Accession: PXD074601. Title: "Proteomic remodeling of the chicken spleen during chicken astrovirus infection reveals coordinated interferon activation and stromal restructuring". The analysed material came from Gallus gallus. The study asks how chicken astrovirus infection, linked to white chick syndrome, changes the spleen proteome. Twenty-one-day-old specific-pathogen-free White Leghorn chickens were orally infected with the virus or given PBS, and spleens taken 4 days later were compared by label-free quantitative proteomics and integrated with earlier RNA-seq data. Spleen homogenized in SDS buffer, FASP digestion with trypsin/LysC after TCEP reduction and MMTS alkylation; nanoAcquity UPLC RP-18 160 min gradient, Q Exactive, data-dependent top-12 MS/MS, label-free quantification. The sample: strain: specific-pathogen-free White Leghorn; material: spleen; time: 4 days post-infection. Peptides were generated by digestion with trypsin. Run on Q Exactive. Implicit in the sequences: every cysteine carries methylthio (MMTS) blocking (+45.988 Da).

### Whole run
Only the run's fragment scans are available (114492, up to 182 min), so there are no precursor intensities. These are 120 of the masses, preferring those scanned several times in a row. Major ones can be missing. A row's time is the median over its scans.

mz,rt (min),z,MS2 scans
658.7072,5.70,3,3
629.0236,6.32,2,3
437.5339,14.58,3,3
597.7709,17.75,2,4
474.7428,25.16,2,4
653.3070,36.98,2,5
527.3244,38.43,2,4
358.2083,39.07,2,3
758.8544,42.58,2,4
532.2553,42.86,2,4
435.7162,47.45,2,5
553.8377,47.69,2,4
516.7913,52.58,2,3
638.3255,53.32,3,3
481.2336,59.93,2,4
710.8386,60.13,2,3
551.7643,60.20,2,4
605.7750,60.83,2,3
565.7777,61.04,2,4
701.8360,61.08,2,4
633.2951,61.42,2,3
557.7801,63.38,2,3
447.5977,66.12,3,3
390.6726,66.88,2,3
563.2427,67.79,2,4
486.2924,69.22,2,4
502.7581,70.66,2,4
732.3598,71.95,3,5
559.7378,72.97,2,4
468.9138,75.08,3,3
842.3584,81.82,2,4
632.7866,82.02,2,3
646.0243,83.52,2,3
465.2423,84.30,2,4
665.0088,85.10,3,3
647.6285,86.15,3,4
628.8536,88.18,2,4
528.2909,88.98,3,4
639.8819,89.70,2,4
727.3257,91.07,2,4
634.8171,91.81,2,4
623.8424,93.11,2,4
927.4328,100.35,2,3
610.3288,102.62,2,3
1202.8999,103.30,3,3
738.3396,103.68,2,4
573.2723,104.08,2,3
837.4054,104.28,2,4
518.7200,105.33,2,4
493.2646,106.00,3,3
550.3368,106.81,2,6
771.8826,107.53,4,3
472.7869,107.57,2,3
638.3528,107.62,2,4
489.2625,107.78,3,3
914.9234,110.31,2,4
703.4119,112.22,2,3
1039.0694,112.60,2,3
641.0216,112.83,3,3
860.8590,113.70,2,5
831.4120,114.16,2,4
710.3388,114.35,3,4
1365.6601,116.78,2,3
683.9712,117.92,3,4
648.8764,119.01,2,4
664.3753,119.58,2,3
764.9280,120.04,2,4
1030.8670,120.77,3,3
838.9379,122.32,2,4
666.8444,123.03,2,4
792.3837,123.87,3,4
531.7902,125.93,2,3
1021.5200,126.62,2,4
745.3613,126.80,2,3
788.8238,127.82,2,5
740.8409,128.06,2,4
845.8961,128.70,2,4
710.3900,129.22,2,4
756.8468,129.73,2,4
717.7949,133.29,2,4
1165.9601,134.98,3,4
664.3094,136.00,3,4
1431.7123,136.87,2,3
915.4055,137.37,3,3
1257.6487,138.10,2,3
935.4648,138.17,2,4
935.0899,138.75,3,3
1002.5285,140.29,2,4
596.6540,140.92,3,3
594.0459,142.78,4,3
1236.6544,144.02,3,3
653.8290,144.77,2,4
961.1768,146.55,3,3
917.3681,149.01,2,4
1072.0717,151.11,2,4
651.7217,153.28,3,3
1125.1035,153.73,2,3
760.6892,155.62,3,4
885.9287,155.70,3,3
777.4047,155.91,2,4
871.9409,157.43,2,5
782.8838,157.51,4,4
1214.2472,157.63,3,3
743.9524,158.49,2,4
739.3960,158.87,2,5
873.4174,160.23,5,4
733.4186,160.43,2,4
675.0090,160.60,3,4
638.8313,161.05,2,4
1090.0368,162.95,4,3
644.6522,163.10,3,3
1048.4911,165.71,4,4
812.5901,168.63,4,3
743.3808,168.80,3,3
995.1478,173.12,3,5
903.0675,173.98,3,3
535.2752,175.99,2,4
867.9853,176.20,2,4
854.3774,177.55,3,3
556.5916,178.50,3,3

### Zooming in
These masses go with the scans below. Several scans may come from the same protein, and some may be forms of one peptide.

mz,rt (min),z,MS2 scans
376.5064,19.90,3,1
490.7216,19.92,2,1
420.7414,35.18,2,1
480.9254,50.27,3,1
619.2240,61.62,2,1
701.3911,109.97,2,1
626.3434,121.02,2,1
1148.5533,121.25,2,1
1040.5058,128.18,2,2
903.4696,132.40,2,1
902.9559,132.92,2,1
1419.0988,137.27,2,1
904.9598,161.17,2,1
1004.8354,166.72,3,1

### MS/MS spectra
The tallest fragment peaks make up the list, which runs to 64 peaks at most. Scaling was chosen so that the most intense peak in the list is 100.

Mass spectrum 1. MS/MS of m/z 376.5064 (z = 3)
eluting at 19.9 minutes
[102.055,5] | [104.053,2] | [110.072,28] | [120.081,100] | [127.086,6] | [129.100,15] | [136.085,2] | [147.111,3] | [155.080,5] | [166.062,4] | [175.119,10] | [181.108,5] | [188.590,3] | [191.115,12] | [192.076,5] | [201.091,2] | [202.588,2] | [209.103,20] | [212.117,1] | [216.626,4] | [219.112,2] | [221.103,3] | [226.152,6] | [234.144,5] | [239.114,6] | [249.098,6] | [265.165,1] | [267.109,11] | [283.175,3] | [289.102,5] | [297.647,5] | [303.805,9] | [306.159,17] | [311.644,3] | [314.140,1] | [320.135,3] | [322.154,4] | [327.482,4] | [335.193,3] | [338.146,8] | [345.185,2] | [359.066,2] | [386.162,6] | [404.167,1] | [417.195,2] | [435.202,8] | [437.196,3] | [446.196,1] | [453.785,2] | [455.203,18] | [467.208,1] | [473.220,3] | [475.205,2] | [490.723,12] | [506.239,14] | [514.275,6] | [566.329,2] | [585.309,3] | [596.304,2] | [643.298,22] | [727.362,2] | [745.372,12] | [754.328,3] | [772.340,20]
Assigned peaks: {"y1 +R": 175.119, "y2 +M": 306.159, "y3 +E": 435.202, "y4 +A": 506.239, "y5 +H": 643.298, "y5++": 322.154, "y6 +E": 772.340, "y7++ +H": 455.203, "y7+++": 303.805, "y8++ +A": 490.723, "y8+++": 327.482, "b2 +FA": 219.112, "y3-H2O": 417.195, "y6-H2O": 754.328, "y7-H2O++": 446.196, "b4-H2O": 467.208, "int(AH-CO)": 181.108, "int(AH)": 209.103, "int(HE-CO)": 239.114, "int(HE-H2O)": 249.098, "int(HE)": 267.109, "int(AHE-H2O)": 320.135, "int(AHE)": 338.146, "int(HEH)": 404.167, "int(AHEH)": 475.205, "imm E": 102.055, "imm M": 104.053, "imm H": 110.072, "imm F": 120.081}
Best match: FAHEHAEMR
Conf.: 0.99

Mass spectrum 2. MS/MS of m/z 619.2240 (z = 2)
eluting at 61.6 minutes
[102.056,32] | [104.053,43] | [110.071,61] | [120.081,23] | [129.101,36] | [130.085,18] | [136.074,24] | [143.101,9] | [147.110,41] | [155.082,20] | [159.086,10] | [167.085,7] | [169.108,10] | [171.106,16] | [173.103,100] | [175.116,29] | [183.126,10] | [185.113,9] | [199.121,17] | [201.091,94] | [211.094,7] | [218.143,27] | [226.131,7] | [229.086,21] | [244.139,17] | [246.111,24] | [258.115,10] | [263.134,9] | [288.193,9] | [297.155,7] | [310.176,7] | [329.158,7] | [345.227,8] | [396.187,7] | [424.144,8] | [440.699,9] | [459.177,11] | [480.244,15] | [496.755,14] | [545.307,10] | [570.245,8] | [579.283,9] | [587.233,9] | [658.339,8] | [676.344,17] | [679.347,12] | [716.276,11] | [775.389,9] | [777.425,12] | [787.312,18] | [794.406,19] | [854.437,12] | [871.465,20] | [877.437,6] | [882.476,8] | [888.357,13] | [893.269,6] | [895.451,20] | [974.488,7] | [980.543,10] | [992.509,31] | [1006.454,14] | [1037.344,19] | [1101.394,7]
Assigned peaks: {"y2 +YK": 310.176, "y3 +C": 459.177, "y4 +Q": 587.233, "y5 +E": 716.276, "y6 +A": 787.312, "y7 +T": 888.357, "y8 +C": 1037.344, "b2 +AE": 201.091, "y1-H2O": 129.101, "y1-NH3": 130.085, "imm E": 102.056, "imm Y": 136.074}
Best match: AECTAEQCYK
Conf.: 0.99

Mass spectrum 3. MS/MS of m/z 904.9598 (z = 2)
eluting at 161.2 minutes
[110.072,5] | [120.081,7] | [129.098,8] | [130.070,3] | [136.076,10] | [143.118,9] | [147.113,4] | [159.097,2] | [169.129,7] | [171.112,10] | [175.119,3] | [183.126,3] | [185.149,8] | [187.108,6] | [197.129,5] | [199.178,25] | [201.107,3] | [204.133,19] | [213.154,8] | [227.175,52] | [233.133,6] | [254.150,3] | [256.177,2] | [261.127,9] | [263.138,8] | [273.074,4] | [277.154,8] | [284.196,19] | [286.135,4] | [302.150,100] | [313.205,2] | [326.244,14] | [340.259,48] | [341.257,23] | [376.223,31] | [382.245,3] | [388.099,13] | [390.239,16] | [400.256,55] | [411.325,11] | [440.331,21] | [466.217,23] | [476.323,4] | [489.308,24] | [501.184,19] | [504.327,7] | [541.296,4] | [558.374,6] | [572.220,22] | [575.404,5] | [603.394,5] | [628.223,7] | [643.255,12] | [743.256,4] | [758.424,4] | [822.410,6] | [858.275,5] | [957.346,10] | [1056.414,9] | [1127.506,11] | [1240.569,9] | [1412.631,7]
Assigned peaks: {"y1 +K": 147.113, "y2 +G": 204.133, "y4 +PV": 400.256, "y8": 758.424, "y11 +GCY": 1127.506, "y14 +GDL": 1412.631, "b2 +IL": 227.175, "b3 +G": 284.196, "y2-NH3": 187.108, "y4-H2O": 382.245, "a2": 199.178, "int(PVG)": 254.150, "int(MGI)": 302.150, "imm Y": 136.076}
Best match: ILGLGDLGCYGMGIPVGK
Conf.: 0.99

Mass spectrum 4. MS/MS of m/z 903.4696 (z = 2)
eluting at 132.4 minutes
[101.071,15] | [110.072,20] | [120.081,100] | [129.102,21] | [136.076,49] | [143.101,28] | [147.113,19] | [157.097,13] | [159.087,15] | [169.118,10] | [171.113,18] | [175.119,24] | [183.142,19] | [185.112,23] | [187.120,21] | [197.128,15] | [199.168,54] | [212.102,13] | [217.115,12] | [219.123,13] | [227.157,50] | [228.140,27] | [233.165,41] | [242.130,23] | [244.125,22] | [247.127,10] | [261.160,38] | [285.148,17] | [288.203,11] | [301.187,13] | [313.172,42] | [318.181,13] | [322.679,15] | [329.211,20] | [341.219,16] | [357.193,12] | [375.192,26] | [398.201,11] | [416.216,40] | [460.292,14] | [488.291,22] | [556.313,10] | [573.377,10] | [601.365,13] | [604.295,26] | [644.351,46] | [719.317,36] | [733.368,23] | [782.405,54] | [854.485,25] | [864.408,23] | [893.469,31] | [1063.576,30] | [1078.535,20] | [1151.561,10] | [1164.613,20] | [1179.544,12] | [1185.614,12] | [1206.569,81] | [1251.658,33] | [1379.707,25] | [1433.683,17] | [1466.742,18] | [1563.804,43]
Assigned peaks: {"y1 +R": 175.119, "y2 +L": 288.203, "y5 +ALE": 601.365, "y7 +YE": 893.469, "y9 +GI": 1063.576, "y10 +T": 1164.613, "y11 +S": 1251.658, "y13 +GA": 1379.707, "y14 +S": 1466.742, "y15 +P": 1563.804, "y15++": 782.405, "imm Y": 136.076}
Best match: AAVPSGASTGIYEALELR selected as M+1
Conf.: 0.90

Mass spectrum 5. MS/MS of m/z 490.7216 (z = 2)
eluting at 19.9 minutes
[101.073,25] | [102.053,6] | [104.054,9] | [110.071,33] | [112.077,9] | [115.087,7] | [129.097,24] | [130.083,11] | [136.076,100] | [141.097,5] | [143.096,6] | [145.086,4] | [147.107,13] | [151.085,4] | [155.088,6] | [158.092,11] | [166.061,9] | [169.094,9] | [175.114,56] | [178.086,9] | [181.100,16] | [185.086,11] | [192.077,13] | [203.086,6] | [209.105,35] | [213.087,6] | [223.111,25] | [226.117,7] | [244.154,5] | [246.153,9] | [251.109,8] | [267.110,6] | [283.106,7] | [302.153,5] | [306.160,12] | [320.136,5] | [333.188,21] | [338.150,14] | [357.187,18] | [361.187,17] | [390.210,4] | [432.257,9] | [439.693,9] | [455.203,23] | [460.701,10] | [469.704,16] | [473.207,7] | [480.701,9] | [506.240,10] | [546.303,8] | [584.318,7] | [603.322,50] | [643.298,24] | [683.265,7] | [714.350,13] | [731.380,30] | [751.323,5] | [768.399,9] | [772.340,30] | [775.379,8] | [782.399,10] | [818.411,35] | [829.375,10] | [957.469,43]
Against scan 1, this peptide measures about 147.07 Da lighter. Recurring here: that scan's y2, y4, y5, y6 and y7++.
Assigned peaks: {"y2 +MR": 306.160, "y4 +AE": 506.240, "y5 +H": 643.298, "y6 +E": 772.340, "y7++ +H": 455.203, "b2 +AH": 209.105, "b3 +E": 338.150, "y1-NH3": 158.092, "b3-H2O": 320.136, "imm M": 104.054, "imm H": 110.071}
Best match: AHEHAEMR
Conf.: 0.99

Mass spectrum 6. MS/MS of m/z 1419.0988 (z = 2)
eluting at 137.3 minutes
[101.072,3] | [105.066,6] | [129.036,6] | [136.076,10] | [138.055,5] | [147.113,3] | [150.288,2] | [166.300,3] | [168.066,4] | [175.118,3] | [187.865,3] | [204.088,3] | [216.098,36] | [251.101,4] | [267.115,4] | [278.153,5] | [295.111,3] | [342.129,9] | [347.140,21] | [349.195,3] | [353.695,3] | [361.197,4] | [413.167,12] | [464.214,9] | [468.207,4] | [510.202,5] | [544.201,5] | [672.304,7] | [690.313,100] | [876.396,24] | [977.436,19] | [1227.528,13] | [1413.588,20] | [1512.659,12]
Assigned peaks: {"y1 +K": 147.113, "y2 +M": 278.153, "y3 +A": 349.195, "y4 +D": 464.214, "y6 +PE": 690.313, "y7 +W": 876.396, "y8 +T": 977.436, "y10 +SY": 1227.528, "y12 +AD": 1413.588, "y13 +V": 1512.659, "b2 +SQ": 216.098, "b3 +M": 347.140, "b4 +Y": 510.202, "y6-H2O": 672.304, "int(YS)": 251.101, "int(MY-CO)": 267.115, "int(MY)": 295.111, "int(PED)": 342.129, "int(PEDA)": 413.167, "imm Q": 101.072, "imm Y": 136.076}
Best match: SQMYSTDYNSFVADSYTWPEDAMK selected as M+1
Conf.: 0.98

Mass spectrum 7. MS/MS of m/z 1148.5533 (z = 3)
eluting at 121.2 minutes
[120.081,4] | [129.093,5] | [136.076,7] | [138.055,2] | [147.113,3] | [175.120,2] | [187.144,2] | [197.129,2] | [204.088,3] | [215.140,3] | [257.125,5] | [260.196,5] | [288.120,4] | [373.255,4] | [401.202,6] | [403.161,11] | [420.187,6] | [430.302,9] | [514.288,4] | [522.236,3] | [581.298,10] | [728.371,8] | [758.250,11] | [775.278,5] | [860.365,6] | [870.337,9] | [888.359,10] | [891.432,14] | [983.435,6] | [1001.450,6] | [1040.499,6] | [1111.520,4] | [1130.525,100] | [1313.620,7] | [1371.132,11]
Assigned peaks: -
Best match: no peptide assigned

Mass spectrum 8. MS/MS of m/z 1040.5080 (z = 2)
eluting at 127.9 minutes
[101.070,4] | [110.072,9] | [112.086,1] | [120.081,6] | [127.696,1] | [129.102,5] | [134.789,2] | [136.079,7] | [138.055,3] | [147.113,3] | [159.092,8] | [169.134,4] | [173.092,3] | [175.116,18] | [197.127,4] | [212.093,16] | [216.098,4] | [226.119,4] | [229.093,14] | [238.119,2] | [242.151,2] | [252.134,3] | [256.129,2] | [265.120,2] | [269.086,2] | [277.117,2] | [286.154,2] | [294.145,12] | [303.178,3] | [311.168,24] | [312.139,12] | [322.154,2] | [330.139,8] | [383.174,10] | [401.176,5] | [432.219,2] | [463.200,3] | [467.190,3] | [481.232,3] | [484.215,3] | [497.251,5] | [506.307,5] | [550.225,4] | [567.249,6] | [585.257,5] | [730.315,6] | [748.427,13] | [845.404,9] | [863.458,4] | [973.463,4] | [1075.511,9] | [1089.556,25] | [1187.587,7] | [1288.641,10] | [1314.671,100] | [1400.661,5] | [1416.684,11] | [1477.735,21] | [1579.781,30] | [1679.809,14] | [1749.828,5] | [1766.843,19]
Assigned peaks: {"y1 +R": 175.116, "y4 +AFI": 506.307, "y6 +LE": 748.427, "y7 +D": 863.458, "y9 +PE": 1089.556, "y11 +PQ": 1314.671, "y12 +Y": 1477.735, "y14 +TT": 1679.809, "b2 +NN": 229.093, "b3 +T": 330.139, "b4 +A": 401.176, "b4-H2O": 383.174, "b5-H2O": 484.215, "b6-H2O": 585.257, "int(TA)": 173.092, "int(NT)": 216.098, "int(PQ)": 226.119, "imm Q": 101.070, "imm R-NH3": 112.086, "imm F": 120.081, "imm Y": 136.079}
Best match: NNTATTYPQPEDLEAFIR
Conf.: 0.90

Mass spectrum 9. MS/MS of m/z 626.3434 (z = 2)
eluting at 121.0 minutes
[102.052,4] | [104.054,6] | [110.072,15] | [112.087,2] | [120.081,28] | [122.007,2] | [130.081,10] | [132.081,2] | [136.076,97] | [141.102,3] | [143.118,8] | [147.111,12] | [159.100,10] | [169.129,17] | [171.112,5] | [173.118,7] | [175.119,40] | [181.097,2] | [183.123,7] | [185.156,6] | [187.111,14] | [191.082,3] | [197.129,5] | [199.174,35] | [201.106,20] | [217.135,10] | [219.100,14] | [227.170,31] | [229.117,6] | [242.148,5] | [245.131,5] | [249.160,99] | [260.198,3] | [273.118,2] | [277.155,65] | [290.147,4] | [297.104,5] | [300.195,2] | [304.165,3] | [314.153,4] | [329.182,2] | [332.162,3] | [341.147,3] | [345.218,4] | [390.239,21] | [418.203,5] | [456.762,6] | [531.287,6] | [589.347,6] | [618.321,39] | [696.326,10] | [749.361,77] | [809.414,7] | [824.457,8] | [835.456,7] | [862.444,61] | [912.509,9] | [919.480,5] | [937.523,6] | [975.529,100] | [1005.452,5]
Assigned peaks: {"y1 +R": 175.119, "y2 +D": 290.147, "y3 +Q": 418.203, "y4 +L": 531.287, "y5 +S": 618.321, "y6 +M": 749.361, "y7 +L": 862.444, "y8 +L": 975.529, "b2 +YI": 277.155, "b3 +L": 390.239, "y2-NH3": 273.118, "a2": 249.160, "int(LM-CO)": 217.135, "int(LQ)": 242.148, "int(LM)": 245.131, "int(LMS-H2O)": 314.153, "int(SLQ)": 329.182, "int(LMS)": 332.162, "imm M": 104.054, "imm R-NH3": 112.087, "imm Y": 136.076}
Best match: YILLMSLQDR
Conf.: 0.99

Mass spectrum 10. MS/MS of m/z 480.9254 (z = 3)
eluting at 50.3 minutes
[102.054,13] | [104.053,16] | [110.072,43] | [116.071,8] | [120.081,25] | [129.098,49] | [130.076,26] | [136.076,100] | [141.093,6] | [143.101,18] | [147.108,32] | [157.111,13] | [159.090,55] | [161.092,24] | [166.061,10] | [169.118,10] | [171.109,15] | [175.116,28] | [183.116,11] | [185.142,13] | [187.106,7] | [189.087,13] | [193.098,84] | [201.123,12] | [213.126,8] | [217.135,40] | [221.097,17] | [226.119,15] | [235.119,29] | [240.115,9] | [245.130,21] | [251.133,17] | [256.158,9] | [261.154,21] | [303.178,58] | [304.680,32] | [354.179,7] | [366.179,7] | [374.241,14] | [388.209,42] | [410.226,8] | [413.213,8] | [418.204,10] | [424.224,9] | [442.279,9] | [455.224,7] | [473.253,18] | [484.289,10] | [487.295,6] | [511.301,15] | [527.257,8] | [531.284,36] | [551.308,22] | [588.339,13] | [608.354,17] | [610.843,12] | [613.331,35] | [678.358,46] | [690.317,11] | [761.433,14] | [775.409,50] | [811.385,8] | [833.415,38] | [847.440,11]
Assigned peaks: {"y2 +NK": 261.154, "y3 +L": 374.241, "y4 +H": 511.301, "y5 +P": 608.354, "y5++": 304.680, "y10++": 610.843, "b7": 833.415, "a2": 193.098, "int(VLRD)": 484.289, "imm H": 110.072, "imm Y": 136.076}
Best match: GYEVLRDPHLNK
Conf.: 0.90

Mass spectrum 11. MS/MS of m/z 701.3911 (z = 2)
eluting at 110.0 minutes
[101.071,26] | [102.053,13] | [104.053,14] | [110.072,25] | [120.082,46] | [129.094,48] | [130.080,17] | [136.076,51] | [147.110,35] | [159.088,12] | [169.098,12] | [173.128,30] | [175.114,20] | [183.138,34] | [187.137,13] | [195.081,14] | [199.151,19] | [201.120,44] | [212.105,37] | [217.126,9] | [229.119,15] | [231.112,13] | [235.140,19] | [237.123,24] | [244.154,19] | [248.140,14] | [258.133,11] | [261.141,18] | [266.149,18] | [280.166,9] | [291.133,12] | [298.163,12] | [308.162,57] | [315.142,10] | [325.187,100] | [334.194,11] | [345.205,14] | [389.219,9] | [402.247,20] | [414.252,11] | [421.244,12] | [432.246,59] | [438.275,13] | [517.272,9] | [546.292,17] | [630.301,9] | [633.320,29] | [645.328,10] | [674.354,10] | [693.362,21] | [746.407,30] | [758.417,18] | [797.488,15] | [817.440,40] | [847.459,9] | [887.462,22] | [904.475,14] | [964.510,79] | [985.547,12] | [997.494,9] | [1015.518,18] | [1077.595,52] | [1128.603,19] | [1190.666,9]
Assigned peaks: {"y1 +K": 147.110, "y4 +PTS": 432.246, "y5 +N": 546.292, "y6 +S": 633.320, "y7 +L": 746.407, "y8 +A": 817.440, "y9 +F": 964.510, "y10 +I": 1077.595, "y11 +I": 1190.666, "b2 +NP": 212.105, "b3 +I": 325.187, "b4 +I": 438.275, "b3-NH3": 308.162, "b4-NH3": 421.244, "imm F": 120.082}
Best match: NPIIFALSNPTSK
Conf.: 0.99

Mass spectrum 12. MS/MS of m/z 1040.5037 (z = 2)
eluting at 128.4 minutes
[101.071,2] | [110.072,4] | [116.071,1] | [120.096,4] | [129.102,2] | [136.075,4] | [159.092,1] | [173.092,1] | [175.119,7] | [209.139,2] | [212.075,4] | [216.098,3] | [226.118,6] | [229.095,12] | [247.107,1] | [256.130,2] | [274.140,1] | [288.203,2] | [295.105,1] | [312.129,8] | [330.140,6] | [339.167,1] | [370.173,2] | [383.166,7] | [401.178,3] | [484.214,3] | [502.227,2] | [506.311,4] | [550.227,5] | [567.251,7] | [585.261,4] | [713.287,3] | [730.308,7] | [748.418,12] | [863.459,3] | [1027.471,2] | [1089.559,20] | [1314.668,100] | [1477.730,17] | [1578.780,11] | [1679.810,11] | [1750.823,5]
The same precursor as scan 8. The peaks in common include scan 8's b4, y1, y4, y7, y9, y11, y12 and y14.
Assigned peaks: {"y1 +R": 175.119, "y2 +I": 288.203, "y4 +AF": 506.311, "y7 +DLE": 863.459, "y9 +PE": 1089.559, "y11 +PQ": 1314.668, "y12 +Y": 1477.730, "y13 +T": 1578.780, "y14 +T": 1679.810, "b2 +NN": 229.095, "b3 +T": 330.140, "b4 +A": 401.178, "b5 +T": 502.227, "b3-H2O": 312.129, "b4-H2O": 383.166, "b5-H2O": 484.214, "b6-H2O": 585.261, "int(TA)": 173.092, "int(NT)": 216.098, "int(PQ)": 226.118, "int(TAT-H2O)": 256.130, "int(TAT)": 274.140, "imm Q": 101.071, "imm Y": 136.075}
Best match: NNTATTYPQPEDLEAFIR
Conf.: 0.99

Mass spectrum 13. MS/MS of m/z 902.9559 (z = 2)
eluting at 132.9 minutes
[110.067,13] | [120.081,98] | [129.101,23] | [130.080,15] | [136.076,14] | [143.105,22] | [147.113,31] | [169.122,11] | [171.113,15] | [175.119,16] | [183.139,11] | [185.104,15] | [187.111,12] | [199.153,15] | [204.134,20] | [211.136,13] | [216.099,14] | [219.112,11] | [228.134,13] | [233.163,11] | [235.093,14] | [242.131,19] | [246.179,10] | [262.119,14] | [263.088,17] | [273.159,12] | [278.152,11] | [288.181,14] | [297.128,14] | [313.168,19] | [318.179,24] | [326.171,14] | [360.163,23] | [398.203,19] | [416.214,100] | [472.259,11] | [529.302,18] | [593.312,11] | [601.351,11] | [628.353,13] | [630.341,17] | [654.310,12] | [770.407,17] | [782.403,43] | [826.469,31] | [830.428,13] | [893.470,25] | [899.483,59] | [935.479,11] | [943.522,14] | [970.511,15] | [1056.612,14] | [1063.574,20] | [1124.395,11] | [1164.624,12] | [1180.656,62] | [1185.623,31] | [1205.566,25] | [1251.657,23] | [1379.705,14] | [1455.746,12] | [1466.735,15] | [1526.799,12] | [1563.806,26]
Assigned peaks: {"y1 +K": 147.113, "y2 +G": 204.134, "y4 +PN[Deamidated]": 416.214, "y5 +L": 529.302, "y6 +T": 630.341, "y8 +PV": 826.469, "y11 +PFD": 1185.623, "y11++": 593.312, "b2 +GI": 171.113, "b3 +F": 318.179, "y1-H2O": 129.101, "y4-H2O": 398.203, "int(ASG)": 216.099, "int(LPN[Deamidated])": 326.171, "imm F": 120.081}
Best match: GIFASGSPFDPVTLPN[Deamidated]GK
Conf.: 0.99

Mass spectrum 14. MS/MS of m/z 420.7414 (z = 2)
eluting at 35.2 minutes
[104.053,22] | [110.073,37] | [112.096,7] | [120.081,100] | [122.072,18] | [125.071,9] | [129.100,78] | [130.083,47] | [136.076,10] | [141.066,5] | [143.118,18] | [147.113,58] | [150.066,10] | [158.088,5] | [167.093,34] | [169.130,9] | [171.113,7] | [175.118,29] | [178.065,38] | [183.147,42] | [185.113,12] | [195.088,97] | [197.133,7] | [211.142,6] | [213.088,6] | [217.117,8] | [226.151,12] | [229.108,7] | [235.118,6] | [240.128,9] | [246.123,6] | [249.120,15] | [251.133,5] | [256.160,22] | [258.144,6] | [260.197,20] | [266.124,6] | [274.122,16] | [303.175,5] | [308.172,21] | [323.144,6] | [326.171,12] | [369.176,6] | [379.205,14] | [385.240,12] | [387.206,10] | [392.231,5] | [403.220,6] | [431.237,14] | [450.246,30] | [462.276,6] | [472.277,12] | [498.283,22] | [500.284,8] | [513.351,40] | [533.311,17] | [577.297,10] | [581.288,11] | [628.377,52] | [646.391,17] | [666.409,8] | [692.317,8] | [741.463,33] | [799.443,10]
Assigned peaks: {"y1 +K": 147.113, "y2 +L": 260.197, "y4 +AM": 462.276, "y5 +A": 533.311, "y6 +I": 646.391, "y7++ +H": 392.231, "b2 +GH": 195.088, "b3 +I": 308.172, "b4 +A": 379.205, "b5 +A": 450.246, "b6 +M": 581.288, "a2": 167.093, "int(AAM)": 274.122, "int(IAAM)": 387.206, "imm M": 104.053, "imm H": 110.073}
Best match: GHIAAMLK
Conf.: 0.99

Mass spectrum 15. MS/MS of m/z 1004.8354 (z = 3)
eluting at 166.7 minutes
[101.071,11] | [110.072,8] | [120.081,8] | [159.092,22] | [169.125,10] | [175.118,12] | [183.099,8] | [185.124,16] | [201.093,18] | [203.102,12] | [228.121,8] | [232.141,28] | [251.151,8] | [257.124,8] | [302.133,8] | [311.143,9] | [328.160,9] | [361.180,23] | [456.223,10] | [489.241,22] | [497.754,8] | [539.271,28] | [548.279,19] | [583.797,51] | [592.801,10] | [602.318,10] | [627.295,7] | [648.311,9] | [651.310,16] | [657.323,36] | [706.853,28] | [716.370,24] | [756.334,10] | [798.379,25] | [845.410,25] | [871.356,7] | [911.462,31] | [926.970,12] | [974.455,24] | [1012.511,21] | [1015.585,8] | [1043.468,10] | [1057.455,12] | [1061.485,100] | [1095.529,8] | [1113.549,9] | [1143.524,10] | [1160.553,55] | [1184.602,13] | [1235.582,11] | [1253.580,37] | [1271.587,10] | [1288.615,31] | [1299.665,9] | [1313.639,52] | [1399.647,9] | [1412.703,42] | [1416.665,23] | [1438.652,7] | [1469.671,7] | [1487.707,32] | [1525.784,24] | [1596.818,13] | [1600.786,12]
Assigned peaks: {"y1 +R": 175.118, "y2 +G": 232.141, "y3 +E": 361.180, "y4 +Q": 489.241, "y5 +L": 602.318, "y6 +N": 716.370, "y7 +E": 845.410, "y8 +E": 974.455, "y9 +S": 1061.485, "y10 +V": 1160.553, "y11 +Q": 1288.615, "y12 +Q": 1416.665, "y13 +A": 1487.707, "y14 +I": 1600.786, "b2 +HI": 251.151, "b6": 651.310, "b7 +F": 798.379, "b8 +L": 911.462, "b9 +T": 1012.511, "b10 +T": 1113.549, "b11 +A": 1184.602, "b11++": 592.801, "b12 +E": 1313.639, "b12++": 657.323, "b13 +V": 1412.703, "b13++": 706.853, "b14 +I": 1525.784, "b15 +A": 1596.818, "b17++ +QQ": 926.970, "y9-H2O": 1043.468, "y10-NH3": 1143.524, "y11-NH3": 1271.587, "y12-NH3": 1399.647, "b9-H2O++": 497.754, "b10-H2O++": 548.279, "b11-H2O++": 583.797, "b12-H2O++": 648.311, "int(TT)": 203.102, "int(QQ)": 257.124, "int(TAE)": 302.133, "int(AQQ)": 328.160, "imm Q": 101.071, "imm H": 110.072, "imm F": 120.081}
Best match: HIGEDVFLTTAEVIAQQVSEENLQEGR
Conf.: 0.99

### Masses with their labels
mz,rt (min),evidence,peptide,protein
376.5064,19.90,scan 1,FAHEHAEMR,Malic enzyme (Q90XC0)
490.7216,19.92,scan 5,AHEHAEMR,Malic enzyme (Q90XC0)
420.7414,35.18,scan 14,GHIAAMLK,Malic enzyme (Q90XC0)
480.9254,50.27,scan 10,GYEVLRDPHLNK,Malic enzyme (Q90XC0)
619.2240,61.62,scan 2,AECTAEQCYK,Malic enzyme (Q90XC0)
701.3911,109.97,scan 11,NPIIFALSNPTSK,Malic enzyme (Q90XC0)
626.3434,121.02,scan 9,YILLMSLQDR,Malic enzyme (Q90XC0)
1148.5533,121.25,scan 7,unknown,-
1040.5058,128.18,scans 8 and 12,NNTATTYPQPEDLEAFIR,Malic enzyme (Q90XC0)
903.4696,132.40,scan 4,AAVPSGASTGIYEALELR selected as M+1,ENO1 (or a close relative)
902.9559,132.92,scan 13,GIFASGSPFDPVTLPN[Deamidated]GK,Malic enzyme (Q90XC0)
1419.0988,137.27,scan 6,SQMYSTDYNSFVADSYTWPEDAMK selected as M+1,Malic enzyme (Q90XC0)
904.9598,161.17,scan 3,ILGLGDLGCYGMGIPVGK,Malic enzyme (Q90XC0)
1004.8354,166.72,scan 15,HIGEDVFLTTAEVIAQQVSEENLQEGR,Malic enzyme (Q90XC0)

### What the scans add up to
- Scans 1, 2, 3, 5, 6, 8, 9, 10, 11, 12, 13, 14 and 15: 12 peptides of Malic enzyme (Q90XC0). These scans cover residues 4-15, 61-70, 120-127, 145-162, 343-351, 389-411, 417-434, 461-487 and 513-554 of its 557 residues.